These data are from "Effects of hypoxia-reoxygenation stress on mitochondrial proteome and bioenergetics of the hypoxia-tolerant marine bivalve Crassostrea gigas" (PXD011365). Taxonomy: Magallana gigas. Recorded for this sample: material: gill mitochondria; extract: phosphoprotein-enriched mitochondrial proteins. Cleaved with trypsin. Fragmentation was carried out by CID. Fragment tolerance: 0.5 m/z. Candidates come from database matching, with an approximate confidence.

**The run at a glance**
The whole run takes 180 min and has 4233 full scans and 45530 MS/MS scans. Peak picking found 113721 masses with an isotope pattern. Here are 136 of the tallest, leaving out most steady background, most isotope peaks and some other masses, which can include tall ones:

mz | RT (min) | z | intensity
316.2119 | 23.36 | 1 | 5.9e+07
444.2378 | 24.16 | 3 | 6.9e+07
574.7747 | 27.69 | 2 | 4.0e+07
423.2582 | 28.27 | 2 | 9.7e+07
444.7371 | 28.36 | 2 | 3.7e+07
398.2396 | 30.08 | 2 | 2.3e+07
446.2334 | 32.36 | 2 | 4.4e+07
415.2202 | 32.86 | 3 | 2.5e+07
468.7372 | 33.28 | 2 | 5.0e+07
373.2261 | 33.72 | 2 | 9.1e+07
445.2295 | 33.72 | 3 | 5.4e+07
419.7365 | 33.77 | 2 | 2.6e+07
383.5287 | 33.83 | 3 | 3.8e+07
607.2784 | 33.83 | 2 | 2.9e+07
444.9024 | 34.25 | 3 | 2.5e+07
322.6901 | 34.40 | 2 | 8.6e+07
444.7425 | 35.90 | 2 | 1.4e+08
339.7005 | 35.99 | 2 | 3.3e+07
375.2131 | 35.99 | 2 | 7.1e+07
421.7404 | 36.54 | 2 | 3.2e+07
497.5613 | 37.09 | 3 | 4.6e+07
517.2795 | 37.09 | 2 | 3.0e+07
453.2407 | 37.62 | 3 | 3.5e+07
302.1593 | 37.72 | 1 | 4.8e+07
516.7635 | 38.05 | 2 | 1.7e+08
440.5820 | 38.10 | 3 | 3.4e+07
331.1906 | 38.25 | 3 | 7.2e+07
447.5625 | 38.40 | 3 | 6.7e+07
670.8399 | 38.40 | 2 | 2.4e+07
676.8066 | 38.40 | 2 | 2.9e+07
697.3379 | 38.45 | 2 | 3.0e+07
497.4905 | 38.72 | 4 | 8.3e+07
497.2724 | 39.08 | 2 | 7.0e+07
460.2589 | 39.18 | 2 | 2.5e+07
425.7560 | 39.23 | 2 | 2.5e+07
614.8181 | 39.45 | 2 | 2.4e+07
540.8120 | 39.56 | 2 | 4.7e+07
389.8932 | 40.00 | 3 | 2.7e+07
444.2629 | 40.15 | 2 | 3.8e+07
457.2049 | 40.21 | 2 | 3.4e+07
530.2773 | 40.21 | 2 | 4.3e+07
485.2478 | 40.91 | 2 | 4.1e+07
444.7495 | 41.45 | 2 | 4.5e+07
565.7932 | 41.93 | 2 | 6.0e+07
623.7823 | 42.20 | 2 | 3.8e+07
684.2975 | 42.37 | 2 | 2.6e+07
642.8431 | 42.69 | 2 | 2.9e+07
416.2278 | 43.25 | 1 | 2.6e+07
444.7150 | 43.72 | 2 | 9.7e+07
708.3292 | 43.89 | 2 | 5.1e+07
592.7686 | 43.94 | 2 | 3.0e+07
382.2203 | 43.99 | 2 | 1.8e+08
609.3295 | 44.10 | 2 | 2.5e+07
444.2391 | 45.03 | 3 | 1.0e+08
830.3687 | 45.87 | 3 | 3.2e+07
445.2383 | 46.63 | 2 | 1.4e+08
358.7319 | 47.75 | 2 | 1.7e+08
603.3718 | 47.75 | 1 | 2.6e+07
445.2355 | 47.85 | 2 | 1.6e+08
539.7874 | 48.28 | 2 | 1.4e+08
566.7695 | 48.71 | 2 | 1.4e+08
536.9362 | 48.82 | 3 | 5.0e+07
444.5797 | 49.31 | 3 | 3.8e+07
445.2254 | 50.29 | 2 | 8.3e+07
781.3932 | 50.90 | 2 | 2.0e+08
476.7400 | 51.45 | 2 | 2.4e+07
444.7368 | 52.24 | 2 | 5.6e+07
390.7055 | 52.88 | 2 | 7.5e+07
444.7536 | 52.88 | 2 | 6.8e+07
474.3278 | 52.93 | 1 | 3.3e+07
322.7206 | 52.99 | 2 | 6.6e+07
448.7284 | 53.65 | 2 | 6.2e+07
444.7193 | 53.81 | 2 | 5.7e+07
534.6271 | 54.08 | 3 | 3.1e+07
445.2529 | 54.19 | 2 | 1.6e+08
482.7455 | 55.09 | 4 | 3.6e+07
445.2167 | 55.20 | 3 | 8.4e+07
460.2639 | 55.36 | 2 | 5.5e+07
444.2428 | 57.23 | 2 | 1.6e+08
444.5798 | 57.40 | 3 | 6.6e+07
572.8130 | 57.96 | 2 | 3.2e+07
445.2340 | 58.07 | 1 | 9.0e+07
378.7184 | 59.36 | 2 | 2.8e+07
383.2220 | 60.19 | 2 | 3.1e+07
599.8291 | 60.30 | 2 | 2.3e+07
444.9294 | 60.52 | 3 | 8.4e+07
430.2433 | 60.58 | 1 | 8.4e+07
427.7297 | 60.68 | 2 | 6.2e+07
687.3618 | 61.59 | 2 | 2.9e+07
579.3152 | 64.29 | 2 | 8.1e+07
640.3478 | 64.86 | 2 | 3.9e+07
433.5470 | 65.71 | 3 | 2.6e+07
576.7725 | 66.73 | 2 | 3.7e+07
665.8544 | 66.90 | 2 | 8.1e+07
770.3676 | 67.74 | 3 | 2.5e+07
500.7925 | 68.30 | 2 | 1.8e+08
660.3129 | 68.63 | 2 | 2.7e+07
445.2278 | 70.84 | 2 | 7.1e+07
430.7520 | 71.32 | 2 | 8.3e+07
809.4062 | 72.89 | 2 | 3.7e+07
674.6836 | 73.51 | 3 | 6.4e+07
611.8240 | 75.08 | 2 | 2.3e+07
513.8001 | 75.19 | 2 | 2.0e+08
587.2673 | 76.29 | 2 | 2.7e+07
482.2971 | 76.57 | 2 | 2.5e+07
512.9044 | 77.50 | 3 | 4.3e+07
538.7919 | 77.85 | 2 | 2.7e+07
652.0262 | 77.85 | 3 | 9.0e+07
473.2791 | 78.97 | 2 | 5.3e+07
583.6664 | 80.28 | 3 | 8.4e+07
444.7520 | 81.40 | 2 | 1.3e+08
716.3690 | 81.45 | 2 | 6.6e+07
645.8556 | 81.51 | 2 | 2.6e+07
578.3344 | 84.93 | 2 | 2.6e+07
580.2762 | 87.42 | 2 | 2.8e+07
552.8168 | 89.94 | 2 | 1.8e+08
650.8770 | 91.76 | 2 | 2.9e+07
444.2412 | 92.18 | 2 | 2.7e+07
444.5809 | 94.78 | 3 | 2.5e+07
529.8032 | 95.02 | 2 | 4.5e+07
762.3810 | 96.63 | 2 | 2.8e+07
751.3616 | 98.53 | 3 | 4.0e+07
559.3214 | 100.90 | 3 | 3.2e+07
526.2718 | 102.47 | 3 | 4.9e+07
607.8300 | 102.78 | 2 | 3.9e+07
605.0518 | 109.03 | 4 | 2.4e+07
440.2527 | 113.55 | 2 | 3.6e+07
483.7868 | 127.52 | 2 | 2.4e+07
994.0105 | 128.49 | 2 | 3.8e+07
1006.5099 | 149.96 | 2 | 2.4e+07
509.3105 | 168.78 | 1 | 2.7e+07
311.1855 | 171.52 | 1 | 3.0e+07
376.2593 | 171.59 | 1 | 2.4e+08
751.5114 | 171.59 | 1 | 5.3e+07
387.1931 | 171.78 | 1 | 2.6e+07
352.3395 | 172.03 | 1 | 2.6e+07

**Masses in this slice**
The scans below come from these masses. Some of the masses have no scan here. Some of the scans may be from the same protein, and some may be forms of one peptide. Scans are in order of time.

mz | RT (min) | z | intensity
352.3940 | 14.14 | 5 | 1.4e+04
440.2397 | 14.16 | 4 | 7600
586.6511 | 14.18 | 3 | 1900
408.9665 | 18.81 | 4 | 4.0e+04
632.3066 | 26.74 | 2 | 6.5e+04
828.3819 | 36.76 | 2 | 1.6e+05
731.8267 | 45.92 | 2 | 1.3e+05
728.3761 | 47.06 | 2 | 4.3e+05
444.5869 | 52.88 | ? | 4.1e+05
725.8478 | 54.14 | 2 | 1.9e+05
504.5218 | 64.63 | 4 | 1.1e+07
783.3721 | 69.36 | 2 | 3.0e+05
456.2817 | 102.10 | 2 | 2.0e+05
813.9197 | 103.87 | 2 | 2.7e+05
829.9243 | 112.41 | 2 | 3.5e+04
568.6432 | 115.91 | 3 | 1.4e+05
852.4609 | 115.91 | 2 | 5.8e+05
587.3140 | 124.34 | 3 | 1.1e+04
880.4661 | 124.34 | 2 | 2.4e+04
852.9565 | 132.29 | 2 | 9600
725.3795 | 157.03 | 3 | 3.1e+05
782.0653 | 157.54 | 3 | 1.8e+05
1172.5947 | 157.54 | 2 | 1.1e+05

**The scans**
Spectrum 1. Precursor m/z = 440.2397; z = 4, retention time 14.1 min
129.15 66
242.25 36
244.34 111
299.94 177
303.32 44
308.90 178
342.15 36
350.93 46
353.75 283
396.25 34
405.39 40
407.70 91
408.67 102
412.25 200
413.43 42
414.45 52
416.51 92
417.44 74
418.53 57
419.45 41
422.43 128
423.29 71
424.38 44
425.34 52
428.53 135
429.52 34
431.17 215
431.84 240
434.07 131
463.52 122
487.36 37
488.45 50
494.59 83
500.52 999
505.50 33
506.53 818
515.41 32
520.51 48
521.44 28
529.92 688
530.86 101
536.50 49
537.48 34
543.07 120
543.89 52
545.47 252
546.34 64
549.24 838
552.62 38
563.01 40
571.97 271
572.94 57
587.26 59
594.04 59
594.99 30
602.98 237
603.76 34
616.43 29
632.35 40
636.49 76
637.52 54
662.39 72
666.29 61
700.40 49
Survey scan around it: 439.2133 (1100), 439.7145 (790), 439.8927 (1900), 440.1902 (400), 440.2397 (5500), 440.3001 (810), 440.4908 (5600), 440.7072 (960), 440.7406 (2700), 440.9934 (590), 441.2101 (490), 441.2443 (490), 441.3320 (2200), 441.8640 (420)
Possible sequences:
1. IKENSKPETDEALKR, 99%
Labelled peaks: 303.32 = y2 +KR | 487.36 = y4 +AL | 244.34 = y4²⁺ | 616.43 = y5 +E | 308.90 = y5²⁺ | 529.92 = y9²⁺ | 353.75 = y9³⁺ | 506.53 = y13³⁺ | 549.24 = y14³⁺ +K | 242.25 = b2 +IK | 700.40 = b6 | 571.97 = b10²⁺ | 500.52 = y13-H2O³⁺ | 416.51 = y3 or y7²⁺ | 463.52 = y12³⁺ or b8²⁺

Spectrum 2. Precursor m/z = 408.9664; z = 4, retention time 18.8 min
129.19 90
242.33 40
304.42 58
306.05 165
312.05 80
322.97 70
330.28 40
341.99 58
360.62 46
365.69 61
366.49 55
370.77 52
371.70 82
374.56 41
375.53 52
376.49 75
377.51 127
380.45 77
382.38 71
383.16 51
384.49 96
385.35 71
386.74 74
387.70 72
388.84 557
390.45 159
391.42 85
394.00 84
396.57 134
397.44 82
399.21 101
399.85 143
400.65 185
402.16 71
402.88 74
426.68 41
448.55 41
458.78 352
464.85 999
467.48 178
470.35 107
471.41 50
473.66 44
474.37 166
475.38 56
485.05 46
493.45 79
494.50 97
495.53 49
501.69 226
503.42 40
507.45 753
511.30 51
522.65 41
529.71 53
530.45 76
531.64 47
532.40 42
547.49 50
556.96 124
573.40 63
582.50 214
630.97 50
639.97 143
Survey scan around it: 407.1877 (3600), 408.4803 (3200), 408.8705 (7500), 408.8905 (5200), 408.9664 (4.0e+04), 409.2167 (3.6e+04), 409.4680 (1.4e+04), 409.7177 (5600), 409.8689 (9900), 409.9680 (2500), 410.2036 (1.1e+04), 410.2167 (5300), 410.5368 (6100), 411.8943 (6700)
Possible sequences: not identified

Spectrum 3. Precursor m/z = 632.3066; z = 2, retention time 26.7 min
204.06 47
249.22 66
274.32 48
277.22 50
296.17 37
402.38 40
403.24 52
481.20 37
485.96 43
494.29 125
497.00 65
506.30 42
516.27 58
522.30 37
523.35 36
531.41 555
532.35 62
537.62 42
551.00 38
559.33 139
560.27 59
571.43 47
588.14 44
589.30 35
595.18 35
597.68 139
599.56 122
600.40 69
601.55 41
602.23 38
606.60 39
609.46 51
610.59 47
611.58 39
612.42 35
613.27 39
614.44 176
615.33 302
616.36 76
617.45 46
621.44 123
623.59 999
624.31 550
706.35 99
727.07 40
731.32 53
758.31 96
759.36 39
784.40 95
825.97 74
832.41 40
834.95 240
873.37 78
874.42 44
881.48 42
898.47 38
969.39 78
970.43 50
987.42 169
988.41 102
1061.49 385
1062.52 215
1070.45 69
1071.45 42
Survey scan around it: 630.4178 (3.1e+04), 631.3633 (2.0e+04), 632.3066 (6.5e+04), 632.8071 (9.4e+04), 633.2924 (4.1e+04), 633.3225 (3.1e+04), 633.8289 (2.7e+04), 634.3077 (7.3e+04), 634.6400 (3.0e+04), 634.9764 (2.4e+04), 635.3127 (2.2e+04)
Possible sequences:
1. YLNDQNNQVR, 99%
Labelled peaks: 274.32 = y2 +VR | 402.38 = y3 +Q | 516.27 = y4 +N | 758.31 = y6 +QN | 873.37 = y7 +D | 987.42 = y8 +N | 494.29 = y8²⁺ | 277.22 = b2 +YL | 506.30 = b4 +ND | 613.27 = y5-NH3 | 969.39 = y8-H2O | 731.32 = b6-NH3 | 249.22 = a2 | 623.59 = precursor-H2O²⁺ | 759.36 = y6 isotope | 874.42 = y7 isotope | 988.41 = y8 isotope

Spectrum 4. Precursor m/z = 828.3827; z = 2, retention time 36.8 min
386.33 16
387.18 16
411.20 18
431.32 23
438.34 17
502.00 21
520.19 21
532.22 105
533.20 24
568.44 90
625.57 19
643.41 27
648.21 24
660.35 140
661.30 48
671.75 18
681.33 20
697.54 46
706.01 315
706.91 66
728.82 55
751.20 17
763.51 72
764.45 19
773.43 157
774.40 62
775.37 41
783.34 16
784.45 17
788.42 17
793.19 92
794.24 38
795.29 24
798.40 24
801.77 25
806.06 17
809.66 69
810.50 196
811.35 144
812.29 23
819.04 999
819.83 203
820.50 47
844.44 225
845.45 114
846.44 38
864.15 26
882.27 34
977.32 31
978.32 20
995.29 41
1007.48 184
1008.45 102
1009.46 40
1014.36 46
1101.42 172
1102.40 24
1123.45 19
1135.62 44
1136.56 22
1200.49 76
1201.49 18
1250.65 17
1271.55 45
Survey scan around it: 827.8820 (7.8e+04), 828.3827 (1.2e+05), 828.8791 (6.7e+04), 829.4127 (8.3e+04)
Possible sequences: no confident match

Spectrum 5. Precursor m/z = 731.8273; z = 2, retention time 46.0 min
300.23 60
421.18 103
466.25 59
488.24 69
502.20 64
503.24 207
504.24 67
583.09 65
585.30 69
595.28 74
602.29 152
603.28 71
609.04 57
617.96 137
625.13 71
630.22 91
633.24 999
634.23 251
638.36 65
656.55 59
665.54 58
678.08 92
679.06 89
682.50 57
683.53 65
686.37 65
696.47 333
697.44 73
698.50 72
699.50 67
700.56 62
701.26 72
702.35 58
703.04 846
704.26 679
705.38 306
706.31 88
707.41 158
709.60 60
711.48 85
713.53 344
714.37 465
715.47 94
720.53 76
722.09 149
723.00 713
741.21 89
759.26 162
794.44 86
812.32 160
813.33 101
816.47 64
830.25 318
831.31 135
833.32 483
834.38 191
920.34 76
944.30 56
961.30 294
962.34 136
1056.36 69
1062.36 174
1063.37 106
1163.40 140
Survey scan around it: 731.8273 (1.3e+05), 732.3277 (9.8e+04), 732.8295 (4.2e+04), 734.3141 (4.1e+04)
Possible sequences:
1. LGETTQEAPDMDR, 99%
Labelled peaks: 421.18 = y3 +MDR | 633.24 = y5 +PD | 704.26 = y6 +A | 833.32 = y7 +E | 961.30 = y8 +Q | 1062.36 = y9 +T | 1163.40 = y10 +T | 502.20 = b5 | 630.22 = b6 +Q | 759.26 = b7 +E | 830.25 = b8 +A | 944.30 = y8-NH3 | 741.21 = b7-H2O | 812.32 = b8-H2O | 723.00 = precursor-H2O²⁺ | 634.23 = y5 isotope | 705.38 = y6 isotope | 831.31 = b8 isotope | 834.38 = y7 isotope | 962.34 = y8 isotope | 1063.37 = y9 isotope

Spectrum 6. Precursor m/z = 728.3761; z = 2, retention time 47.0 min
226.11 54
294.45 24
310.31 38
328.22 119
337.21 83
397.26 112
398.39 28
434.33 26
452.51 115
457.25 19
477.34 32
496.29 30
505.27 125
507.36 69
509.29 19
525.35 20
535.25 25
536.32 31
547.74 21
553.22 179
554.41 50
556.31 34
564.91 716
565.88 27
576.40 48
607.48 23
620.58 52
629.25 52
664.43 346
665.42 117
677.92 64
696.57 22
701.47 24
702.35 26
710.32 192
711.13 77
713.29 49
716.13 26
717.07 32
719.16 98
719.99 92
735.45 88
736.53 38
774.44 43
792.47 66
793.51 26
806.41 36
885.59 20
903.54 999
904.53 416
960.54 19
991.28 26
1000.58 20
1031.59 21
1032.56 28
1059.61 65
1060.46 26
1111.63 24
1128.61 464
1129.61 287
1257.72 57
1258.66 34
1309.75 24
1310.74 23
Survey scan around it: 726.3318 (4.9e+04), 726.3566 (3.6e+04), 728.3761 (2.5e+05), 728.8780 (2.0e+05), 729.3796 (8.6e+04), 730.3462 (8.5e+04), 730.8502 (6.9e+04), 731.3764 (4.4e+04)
Possible sequences:
1. TPEPQPAAPAVSYK, 99%
Labelled peaks: 397.26 = y3 +SYK | 496.29 = y4 +V | 664.43 = y6 +PA | 735.45 = y7 +A | 806.41 = y8 +A | 903.54 = y9 +P | 452.51 = y9²⁺ | 1128.61 = y11 +PQ | 564.91 = y11²⁺ | 1257.72 = y12 +E | 677.92 = y13²⁺ +P | 328.22 = b3 +TPE | 553.22 = b5 +PQ | 792.47 = b8 +PAA | 960.54 = b10 +PA | 1059.61 = b11 +V | 1309.75 = b13 +SY | 885.59 = y9-H2O | 1111.63 = y11-NH3 | 535.25 = b5-H2O | 536.32 = b5-NH3 | 774.44 = b8-H2O | 525.35 = a5 | 719.16 = precursor-H2O²⁺ | 398.39 = y3 isotope | 554.41 = b5 isotope | 665.42 = y6 isotope | 736.53 = y7 isotope | 793.51 = b8 isotope | 904.53 = y9 isotope | 1060.46 = b11 isotope | 1258.66 = y12 isotope | 1310.74 = b13 isotope

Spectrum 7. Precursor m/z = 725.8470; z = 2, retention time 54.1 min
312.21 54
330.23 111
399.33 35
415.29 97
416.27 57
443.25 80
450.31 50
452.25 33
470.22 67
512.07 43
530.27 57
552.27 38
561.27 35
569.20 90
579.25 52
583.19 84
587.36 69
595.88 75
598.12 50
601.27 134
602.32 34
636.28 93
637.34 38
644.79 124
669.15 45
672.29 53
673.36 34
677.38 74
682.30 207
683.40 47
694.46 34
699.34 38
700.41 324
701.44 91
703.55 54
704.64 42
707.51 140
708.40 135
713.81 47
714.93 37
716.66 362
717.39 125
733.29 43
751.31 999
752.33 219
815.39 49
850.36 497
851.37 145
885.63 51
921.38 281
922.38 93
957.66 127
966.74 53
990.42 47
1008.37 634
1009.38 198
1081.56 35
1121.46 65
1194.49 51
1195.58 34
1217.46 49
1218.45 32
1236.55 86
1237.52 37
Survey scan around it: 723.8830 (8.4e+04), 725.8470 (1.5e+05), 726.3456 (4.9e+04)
Possible sequences:
1. LTDISAVN[+0.9840]GETDSK, 99%
Labelled peaks: 450.31 = y4 | 579.25 = y5 +E | 636.28 = y6 +G | 751.31 = y7 +N[+0.9840] | 850.36 = y8 +V | 921.38 = y9 +A | 1008.37 = y10 +S | 1121.46 = y11 +I | 1236.55 = y12 +D | 330.23 = b3 +LTD | 443.25 = b4 +I | 530.27 = b5 +S | 601.27 = b6 +A | 700.41 = b7 +V | 815.39 = b8 +N[+0.9840] | 1217.46 = b12 | 733.29 = y7-H2O | 990.42 = y10-H2O | 312.21 = b3-H2O | 583.19 = b6-H2O | 682.30 = b7-H2O | 415.29 = a4 | 716.66 = precursor-H2O²⁺ | 602.32 = b6 isotope | 637.34 = y6 isotope | 683.40 = b7-H2O isotope | 701.44 = b7 isotope | 752.33 = y7 isotope | 851.37 = y8 isotope | 922.38 = y9 isotope | 1009.38 = y10 isotope | 1237.52 = y12 isotope

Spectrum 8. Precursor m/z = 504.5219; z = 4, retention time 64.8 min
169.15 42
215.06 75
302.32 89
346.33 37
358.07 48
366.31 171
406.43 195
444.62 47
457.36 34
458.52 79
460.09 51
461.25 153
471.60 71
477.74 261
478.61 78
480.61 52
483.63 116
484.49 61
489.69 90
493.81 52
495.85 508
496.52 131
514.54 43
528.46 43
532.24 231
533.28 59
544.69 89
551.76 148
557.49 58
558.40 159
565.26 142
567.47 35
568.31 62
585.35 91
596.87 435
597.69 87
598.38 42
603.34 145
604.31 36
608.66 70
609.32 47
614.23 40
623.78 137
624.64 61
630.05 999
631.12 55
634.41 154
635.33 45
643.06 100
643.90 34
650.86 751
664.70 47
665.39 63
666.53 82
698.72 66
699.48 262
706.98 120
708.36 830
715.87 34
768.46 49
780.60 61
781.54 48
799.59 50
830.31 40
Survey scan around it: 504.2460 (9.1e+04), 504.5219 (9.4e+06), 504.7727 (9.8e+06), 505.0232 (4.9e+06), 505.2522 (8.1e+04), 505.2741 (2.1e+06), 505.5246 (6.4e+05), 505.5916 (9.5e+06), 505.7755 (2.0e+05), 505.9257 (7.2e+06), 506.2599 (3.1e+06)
Possible sequences: no reliable match

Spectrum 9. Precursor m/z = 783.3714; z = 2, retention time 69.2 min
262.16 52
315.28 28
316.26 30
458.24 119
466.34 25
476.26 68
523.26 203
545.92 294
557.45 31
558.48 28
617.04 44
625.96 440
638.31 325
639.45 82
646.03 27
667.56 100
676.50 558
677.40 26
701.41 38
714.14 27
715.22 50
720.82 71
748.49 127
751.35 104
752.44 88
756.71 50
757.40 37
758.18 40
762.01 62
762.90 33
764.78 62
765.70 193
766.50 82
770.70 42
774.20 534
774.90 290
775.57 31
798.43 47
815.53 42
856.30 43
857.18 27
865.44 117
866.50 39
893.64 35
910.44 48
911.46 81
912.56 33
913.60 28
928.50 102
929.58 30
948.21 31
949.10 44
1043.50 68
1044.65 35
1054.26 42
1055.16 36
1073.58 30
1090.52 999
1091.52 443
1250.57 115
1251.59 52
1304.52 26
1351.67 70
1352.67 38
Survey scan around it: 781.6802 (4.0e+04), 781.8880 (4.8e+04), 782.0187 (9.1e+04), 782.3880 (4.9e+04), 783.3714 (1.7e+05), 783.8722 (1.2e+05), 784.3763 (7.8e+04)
Possible sequences:
1. TLTC[+57.0215]PQNIDGGFSR, 99%
Labelled peaks: 262.16 = y2 +SR | 466.34 = y4 +GF | 523.26 = y5 +G | 638.31 = y6 +D | 751.35 = y7 +I | 865.44 = y8 +N | 1090.52 = y10 +PQ | 545.92 = y10²⁺ | 1250.57 = y11 +C[+57.0215] | 625.96 = y11²⁺ | 1351.67 = y12 +T | 676.50 = y12²⁺ | 316.26 = b3 +TLT | 476.26 = b4 +C[+57.0215] | 701.41 = b6 +PQ | 815.53 = b7 +N | 928.50 = b8 +I | 1043.50 = b9 +D | 1304.52 = b12 +GGF | 1073.58 = y10-NH3 | 667.56 = y12-H2O²⁺ | 458.24 = b4-H2O | 798.43 = b7-NH3 | 910.44 = b8-H2O | 911.46 = b8-NH3 | 774.20 = precursor-H2O²⁺ | 639.45 = y6 isotope | 866.50 = y8 isotope | 912.56 = b8-NH3 isotope | 929.58 = b8 isotope | 1044.65 = b9 isotope | 1091.52 = y10 isotope | 1251.59 = y11 isotope | 1352.67 = y12 isotope

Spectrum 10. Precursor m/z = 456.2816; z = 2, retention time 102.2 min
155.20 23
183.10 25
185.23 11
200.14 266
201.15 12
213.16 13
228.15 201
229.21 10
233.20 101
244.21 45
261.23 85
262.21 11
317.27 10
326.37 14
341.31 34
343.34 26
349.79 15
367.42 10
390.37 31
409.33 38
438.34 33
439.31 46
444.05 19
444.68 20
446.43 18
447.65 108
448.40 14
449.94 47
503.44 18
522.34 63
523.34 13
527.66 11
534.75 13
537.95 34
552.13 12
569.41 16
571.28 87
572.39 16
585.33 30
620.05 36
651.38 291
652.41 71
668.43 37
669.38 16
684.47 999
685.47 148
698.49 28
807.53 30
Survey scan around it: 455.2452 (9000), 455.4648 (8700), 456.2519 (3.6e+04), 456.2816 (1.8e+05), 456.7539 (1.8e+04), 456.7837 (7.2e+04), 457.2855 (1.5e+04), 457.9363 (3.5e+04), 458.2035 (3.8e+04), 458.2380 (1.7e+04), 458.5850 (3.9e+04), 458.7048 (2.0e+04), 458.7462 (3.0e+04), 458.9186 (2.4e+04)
Possible sequences:
1. NILDIVPK, 95%
Labelled peaks: 244.21 = y2 +PK | 343.34 = y3 +V | 571.28 = y5 +DI | 684.47 = y6 +L | 228.15 = b2 +NI | 341.31 = b3 +L | 569.41 = b5 +DI | 668.43 = b6 +V | 390.37 = y7-H2O²⁺ | 651.38 = b6-NH3 | 200.14 = a2 | 447.65 = precursor-H2O²⁺ | 572.39 = y5 isotope | 652.41 = b6-NH3 isotope | 669.38 = b6 isotope | 685.47 = y6 isotope

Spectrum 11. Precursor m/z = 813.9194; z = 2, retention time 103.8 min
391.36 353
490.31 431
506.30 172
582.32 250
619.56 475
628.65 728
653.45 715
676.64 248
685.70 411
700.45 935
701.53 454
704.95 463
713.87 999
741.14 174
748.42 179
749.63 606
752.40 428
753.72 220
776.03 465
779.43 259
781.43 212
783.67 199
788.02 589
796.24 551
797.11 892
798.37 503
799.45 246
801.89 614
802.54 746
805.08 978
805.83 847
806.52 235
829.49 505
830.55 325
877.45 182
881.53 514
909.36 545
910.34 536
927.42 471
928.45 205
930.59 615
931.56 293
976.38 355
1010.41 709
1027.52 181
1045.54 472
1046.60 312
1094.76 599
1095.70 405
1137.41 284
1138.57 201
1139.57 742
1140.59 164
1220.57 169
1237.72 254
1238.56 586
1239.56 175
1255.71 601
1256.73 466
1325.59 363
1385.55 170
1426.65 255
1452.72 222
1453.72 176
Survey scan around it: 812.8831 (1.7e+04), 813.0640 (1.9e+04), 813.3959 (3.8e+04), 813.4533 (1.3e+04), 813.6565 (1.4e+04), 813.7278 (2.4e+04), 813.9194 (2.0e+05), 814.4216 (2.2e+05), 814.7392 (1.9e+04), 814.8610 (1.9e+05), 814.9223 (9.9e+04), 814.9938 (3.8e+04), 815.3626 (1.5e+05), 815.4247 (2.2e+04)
Possible sequences:
1. [+42.0106]-SGANPIDTEPITLTR, 99%
Labelled peaks: 490.31 = y4 | 700.45 = y6 +PI | 829.49 = y7 +E | 930.59 = y8 +T | 1045.54 = y9 +D | 1255.71 = y11 +PI | 628.65 = y11²⁺ | 749.63 = y14²⁺ +GAN | 582.32 = b6 | 798.37 = b8 +DT | 927.42 = b9 +E | 1137.41 = b11 +PI | 1238.56 = b12 +T | 1452.72 = b14 +LT | 1027.52 = y9-H2O | 1237.72 = y11-H2O | 781.43 = b8-NH3 | 909.36 = b9-H2O | 1220.57 = b12-H2O | 805.08 = precursor-H2O²⁺ | 701.53 = y6 isotope | 799.45 = b8 isotope | 830.55 = y7 isotope | 928.45 = b9 isotope | 931.56 = y8 isotope | 1046.60 = y9 isotope | 1138.57 = b11 isotope | 1239.56 = b12 isotope | 1256.73 = y11 isotope | 1453.72 = b14 isotope

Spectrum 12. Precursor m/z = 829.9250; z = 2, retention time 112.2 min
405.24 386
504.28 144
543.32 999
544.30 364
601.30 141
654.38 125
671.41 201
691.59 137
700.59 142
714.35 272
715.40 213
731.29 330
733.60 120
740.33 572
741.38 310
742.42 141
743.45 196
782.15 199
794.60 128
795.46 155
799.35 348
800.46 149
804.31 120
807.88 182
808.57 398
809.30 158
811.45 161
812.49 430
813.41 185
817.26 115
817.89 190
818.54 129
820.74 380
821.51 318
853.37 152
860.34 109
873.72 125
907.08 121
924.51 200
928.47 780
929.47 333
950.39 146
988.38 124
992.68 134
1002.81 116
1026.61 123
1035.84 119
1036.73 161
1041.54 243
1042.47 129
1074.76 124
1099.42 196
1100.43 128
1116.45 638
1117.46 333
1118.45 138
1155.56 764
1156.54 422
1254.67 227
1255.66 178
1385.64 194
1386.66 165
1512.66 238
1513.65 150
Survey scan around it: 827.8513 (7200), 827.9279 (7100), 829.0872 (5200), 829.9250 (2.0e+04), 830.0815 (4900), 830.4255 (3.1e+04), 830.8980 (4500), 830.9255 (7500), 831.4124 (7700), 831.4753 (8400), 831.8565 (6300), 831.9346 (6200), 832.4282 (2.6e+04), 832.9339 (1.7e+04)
Possible sequences:
1. C[+57.0215]LMVNIEQQPWIK, 99%
Labelled peaks: 543.32 = y4 | 671.41 = y5 +Q | 799.35 = y6 +Q | 928.47 = y7 +E | 1041.54 = y8 +I | 1155.56 = y9 +N | 1254.67 = y10 +V | 1385.64 = y11 +M | 405.24 = b3 +C[+57.0215]LM | 504.28 = b4 +V | 731.29 = b6 +NI | 860.34 = b7 +E | 988.38 = b8 +Q | 1116.45 = b9 +Q | 1512.66 = b12 +PWI | 654.38 = y5-NH3 | 601.30 = b5-NH3 | 714.35 = b6-NH3 | 1099.42 = b9-NH3 | 820.74 = precursor-H2O²⁺ | 544.30 = y4 isotope | 800.46 = y6 isotope | 929.47 = y7 isotope | 1042.47 = y8 isotope | 1100.43 = b9-NH3 isotope | 1117.46 = b9 isotope | 1156.54 = y9 isotope | 1255.66 = y10 isotope | 1386.66 = y11 isotope | 1513.65 = b12 isotope

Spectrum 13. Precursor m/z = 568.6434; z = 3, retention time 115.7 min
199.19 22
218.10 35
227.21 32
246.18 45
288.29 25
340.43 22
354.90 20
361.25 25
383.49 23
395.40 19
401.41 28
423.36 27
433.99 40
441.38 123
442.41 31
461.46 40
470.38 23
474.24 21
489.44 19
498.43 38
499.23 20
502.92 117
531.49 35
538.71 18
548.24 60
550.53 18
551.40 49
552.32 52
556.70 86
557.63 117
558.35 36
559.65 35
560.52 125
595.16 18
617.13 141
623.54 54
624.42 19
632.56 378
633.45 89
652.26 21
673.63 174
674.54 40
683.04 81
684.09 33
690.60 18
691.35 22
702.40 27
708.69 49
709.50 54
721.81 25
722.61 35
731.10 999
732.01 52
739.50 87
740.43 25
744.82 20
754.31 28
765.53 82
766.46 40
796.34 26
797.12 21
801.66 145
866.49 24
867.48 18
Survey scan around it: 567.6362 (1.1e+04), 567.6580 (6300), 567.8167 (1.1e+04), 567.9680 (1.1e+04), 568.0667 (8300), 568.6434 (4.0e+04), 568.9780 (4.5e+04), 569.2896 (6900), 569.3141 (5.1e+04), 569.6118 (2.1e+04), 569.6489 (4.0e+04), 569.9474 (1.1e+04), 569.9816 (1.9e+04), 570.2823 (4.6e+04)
Possible sequences:
1. LLLTPGNETGC[+57.0215]FLIR, 99%
Labelled peaks: 288.29 = y2 +IR | 401.41 = y3 +L | 866.49 = y7 | 433.99 = y7²⁺ | 498.43 = y8²⁺ +E | 632.56 = y11²⁺ +PGN | 683.04 = y12²⁺ +T | 739.50 = y13²⁺ +L | 227.21 = b2 +LL | 340.43 = b3 +L | 441.38 = b4 +T | 709.50 = b7 +PGN | 423.36 = b4-H2O | 765.53 = y6 or b14²⁺ | 442.41 = b4 isotope

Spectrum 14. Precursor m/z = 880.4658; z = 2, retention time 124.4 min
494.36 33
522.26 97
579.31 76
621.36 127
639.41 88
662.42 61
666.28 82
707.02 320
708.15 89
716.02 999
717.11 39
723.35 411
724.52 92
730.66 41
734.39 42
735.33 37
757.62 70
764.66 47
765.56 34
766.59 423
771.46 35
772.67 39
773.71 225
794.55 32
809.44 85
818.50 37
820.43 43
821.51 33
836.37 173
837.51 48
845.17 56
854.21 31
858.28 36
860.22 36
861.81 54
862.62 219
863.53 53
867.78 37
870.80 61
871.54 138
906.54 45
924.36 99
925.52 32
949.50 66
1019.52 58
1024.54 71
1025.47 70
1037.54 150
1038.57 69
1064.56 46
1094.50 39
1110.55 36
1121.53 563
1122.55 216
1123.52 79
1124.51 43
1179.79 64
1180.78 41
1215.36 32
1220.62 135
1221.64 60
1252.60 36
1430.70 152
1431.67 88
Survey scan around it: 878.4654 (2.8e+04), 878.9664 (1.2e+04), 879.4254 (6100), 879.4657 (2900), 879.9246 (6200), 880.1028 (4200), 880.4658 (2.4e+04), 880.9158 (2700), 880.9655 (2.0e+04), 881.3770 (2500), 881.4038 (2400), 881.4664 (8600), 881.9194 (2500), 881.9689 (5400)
Possible sequences:
1. EVTPLVGDLIGSGNFNK, 99%
Labelled peaks: 579.31 = y5 | 666.28 = y6 +S | 723.35 = y7 +G | 836.37 = y8 +I | 949.50 = y9 +L | 1064.56 = y10 +D | 1121.53 = y11 +G | 1220.62 = y12 +V | 1430.70 = y14 +PL | 716.02 = y14²⁺ | 766.59 = y15²⁺ +T | 639.41 = b6 | 924.36 = b9 +GDL | 1037.54 = b10 +I | 1094.50 = b11 +G | 707.02 = y14-H2O²⁺ | 621.36 = b6-H2O | 906.54 = b9-H2O | 1019.52 = b10-H2O | 522.26 = y4 or b5-H2O | 871.54 = precursor-H2O²⁺ | 724.52 = y7 isotope | 837.51 = y8 isotope | 925.52 = b9 isotope | 1038.57 = b10 isotope | 1122.55 = y11 isotope | 1221.64 = y12 isotope | 1431.67 = y14 isotope

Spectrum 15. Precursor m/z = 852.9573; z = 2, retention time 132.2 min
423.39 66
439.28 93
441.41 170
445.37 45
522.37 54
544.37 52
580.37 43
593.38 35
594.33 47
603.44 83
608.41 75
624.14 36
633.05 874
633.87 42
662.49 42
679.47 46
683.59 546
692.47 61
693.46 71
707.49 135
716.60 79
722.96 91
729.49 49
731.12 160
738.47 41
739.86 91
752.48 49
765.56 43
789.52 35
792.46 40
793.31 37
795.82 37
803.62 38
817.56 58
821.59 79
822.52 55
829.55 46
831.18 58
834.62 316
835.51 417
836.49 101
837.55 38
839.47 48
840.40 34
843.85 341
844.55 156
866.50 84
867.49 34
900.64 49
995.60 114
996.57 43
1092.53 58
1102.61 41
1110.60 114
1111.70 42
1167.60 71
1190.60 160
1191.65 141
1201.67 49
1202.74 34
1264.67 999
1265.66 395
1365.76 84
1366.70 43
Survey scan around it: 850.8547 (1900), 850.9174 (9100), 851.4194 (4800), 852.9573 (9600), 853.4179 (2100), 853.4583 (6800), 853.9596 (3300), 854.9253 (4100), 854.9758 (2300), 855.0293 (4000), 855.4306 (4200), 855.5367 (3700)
Compared with scan 13, this peptide measures about 0.99 Da heavier. The peaks in common include that scan's b4, y7, y11²⁺ and y13²⁺.
Possible sequences:
1. LLLTPGN[+0.9840]ETGC[+57.0215]FLIR, 90%
Labelled peaks: 765.56 = y6 | 866.50 = y7 +T | 995.60 = y8 +E | 1110.60 = y9 +N[+0.9840] | 1167.60 = y10 +G | 1264.67 = y11 +P | 633.05 = y11²⁺ | 1365.76 = y12 +T | 683.59 = y12²⁺ | 739.86 = y13²⁺ +L | 441.41 = b4 | 839.47 = b8 | 1092.53 = y9-H2O | 731.12 = y13-H2O²⁺ | 423.39 = b4-H2O | 692.47 = b7-H2O | 693.46 = b7-NH3 | 821.59 = b8-H2O | 843.85 = precursor-H2O²⁺ | 867.49 = y7 isotope | 996.57 = y8 isotope | 1111.70 = y9 isotope | 1265.66 = y11 isotope | 1366.70 = y12 isotope

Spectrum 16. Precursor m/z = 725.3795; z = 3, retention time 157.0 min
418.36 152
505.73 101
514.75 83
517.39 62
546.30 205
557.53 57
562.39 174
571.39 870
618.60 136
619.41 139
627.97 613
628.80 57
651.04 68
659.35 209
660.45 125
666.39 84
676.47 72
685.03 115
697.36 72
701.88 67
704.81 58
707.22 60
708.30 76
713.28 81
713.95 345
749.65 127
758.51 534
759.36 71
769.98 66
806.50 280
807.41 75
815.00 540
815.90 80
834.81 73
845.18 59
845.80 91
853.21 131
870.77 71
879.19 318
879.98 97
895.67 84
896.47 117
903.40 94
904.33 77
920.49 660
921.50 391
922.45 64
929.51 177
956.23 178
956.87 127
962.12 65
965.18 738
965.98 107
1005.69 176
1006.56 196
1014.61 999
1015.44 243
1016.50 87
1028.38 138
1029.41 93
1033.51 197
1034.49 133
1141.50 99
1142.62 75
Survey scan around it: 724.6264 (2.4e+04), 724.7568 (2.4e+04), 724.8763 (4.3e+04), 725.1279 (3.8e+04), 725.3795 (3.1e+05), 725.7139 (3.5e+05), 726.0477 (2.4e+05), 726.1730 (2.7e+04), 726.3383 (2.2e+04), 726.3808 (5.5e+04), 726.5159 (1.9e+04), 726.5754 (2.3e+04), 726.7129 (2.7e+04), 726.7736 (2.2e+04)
Possible sequences:
1. HPSATGDFSQLINFIQTAVK, 99%
Labelled peaks: 418.36 = y4 | 546.30 = y5 +Q | 659.35 = y6 +I | 806.50 = y7 +F | 920.49 = y8 +N | 1033.51 = y9 +I | 517.39 = y9²⁺ | 666.39 = b7 | 1028.38 = b10 +FSQ | 514.75 = b10²⁺ | 1141.50 = b11 +L | 571.39 = b11²⁺ | 627.97 = b12²⁺ +I | 685.03 = b13²⁺ +N | 758.51 = b14²⁺ +F | 815.00 = b15²⁺ +I | 879.19 = b16²⁺ +Q | 929.51 = b17²⁺ +T | 965.18 = b18²⁺ +A | 1014.61 = b19²⁺ +V | 505.73 = b10-H2O²⁺ | 562.39 = b11-H2O²⁺ | 1005.69 = b19-H2O²⁺ | 807.41 = y7 isotope | 921.50 = y8 isotope | 1029.41 = b10 isotope | 1034.49 = y9 isotope | 1142.62 = b11 isotope

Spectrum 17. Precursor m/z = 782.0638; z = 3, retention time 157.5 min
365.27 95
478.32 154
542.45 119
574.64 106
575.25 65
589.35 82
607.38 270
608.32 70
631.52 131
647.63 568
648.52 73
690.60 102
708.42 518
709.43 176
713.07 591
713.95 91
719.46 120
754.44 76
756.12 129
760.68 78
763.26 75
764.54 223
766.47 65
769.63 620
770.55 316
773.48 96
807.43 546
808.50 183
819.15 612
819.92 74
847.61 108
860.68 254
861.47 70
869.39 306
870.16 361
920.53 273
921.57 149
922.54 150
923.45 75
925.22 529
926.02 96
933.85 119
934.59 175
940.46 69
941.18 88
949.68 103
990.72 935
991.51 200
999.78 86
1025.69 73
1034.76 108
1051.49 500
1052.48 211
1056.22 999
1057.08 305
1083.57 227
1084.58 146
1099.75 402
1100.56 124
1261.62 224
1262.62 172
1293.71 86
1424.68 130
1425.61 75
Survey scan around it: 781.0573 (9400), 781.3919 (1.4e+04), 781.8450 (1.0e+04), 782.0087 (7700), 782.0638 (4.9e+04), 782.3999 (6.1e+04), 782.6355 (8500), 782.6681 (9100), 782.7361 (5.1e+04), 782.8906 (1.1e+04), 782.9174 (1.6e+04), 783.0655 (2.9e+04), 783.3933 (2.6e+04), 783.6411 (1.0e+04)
Possible sequences:
1. LYAVC[+57.0215]TDVEPIYIVTELMSK, 99%
Labelled peaks: 365.27 = y3 +MSK | 478.32 = y4 +L | 708.42 = y6 +TE | 807.43 = y7 +V | 920.53 = y8 +I | 1083.57 = y9 +Y | 542.45 = y9²⁺ | 1293.71 = y11 +PI | 647.63 = y11²⁺ | 949.68 = y16²⁺ | 1034.76 = y18²⁺ +AV | 922.54 = b8 | 1051.49 = b9 +E | 575.25 = b10²⁺ +P | 1261.62 = b11 +I | 631.52 = b11²⁺ | 1424.68 = b12 +Y | 713.07 = b12²⁺ | 769.63 = b13²⁺ +I | 933.85 = b16²⁺ +VTE | 990.72 = b17²⁺ +L | 1056.22 = b18²⁺ +M | 1099.75 = b19²⁺ +S | 940.46 = y16-H2O²⁺ | 1025.69 = y18-H2O²⁺ | 760.68 = b13-H2O²⁺ | 925.22 = b16-H2O²⁺ | 589.35 = b5-H2O or y5-H2O | 607.38 = y5 or b5 | 819.15 = y14²⁺ or b14²⁺ | 860.68 = b15-H2O²⁺ or y15-H2O²⁺ | 869.39 = y15²⁺ or b15²⁺ | 709.43 = y6 isotope | 808.50 = y7 isotope | 921.57 = y8 isotope | 923.45 = b8 isotope | 1052.48 = b9 isotope | 1084.58 = y9 isotope | 1262.62 = b11 isotope | 1425.61 = b12 isotope

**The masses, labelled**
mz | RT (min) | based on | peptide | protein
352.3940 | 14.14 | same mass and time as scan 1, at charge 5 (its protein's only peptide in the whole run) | IKENSKPETDEALKR | Transmembrane protein 120-like protein (A0A8W8KKX8) (rests on one peptide)
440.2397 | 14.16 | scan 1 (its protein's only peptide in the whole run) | IKENSKPETDEALKR | Transmembrane protein 120-like protein (A0A8W8KKX8) (rests on one peptide)
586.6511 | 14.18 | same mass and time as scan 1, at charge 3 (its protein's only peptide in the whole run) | IKENSKPETDEALKR | Transmembrane protein 120-like protein (A0A8W8KKX8) (rests on one peptide)
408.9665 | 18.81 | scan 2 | not assigned | -
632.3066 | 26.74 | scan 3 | YLNDQNNQVR | Serine/threonine-protein phosphatase 4 regulatory subunit 1 (K1QLA1)
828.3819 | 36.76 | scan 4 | not assigned | -
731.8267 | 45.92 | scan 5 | LGETTQEAPDMDR | Homeobox protein cut-like (K1QXI0)
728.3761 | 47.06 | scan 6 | TPEPQPAAPAVSYK | Tyrosine-protein kinase (A0A8W8L0R2)
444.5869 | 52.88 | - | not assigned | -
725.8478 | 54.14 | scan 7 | LTDISAVN[+0.9840]GETDSK | Tyrosine-protein kinase (A0A8W8L0R2)
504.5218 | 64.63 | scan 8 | not assigned | -
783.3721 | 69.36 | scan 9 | TLTC[+57.0215]PQNIDGGFSR | Uncharacterized protein (A0A8W8JNB4)
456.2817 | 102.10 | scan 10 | NILDIVPK | Fructose-1,6-bisphosphatase isozyme 2 (K1QSB0)
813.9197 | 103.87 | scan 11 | [+42.0106]-SGANPIDTEPITLTR | Fructose-1,6-bisphosphatase isozyme 2 (K1QSB0)
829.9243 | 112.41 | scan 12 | C[+57.0215]LMVNIEQQPWIK | Uncharacterized protein (A0A8W8JNB4)
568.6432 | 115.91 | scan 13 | LLLTPGNETGC[+57.0215]FLIR | Tyrosine-protein kinase (A0A8W8L0R2)
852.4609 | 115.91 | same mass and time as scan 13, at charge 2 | LLLTPGNETGC[+57.0215]FLIR | Tyrosine-protein kinase (A0A8W8L0R2)
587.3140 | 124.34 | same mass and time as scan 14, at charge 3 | EVTPLVGDLIGSGNFNK | Uncharacterized protein (A0A8W8JNB4)
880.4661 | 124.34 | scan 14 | EVTPLVGDLIGSGNFNK | Uncharacterized protein (A0A8W8JNB4)
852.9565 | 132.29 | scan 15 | LLLTPGN[+0.9840]ETGC[+57.0215]FLIR | Tyrosine-protein kinase (A0A8W8L0R2)
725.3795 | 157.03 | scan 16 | HPSATGDFSQLINFIQTAVK | Fructose-1,6-bisphosphatase isozyme 2 (K1QSB0)
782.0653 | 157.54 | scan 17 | LYAVC[+57.0215]TDVEPIYIVTELMSK | Tyrosine-protein kinase (A0A8W8L0R2)
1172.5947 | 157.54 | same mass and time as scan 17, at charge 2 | LYAVC[+57.0215]TDVEPIYIVTELMSK | Tyrosine-protein kinase (A0A8W8L0R2)

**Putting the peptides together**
- Scans 6, 7, 13, 15 and 17: 4 peptides of Tyrosine-protein kinase (A0A8W8L0R2, Magallana gigas). These scans cover residues 15-28, 49-62, 145-159 and 309-328 of its 517 residues.
- Scans 9, 12 and 14: 3 peptides of Uncharacterized protein (A0A8W8JNB4, Magallana gigas). These scans cover residues 55-68, 98-114 and 126-138 of its 216 residues.
- Scans 10, 11 and 16: 3 peptides of Fructose-1,6-bisphosphatase isozyme 2 (CGI_10006343, K1QSB0, Magallana gigas). These scans cover residues 2-16, 25-44 and 302-309 of its 337 residues.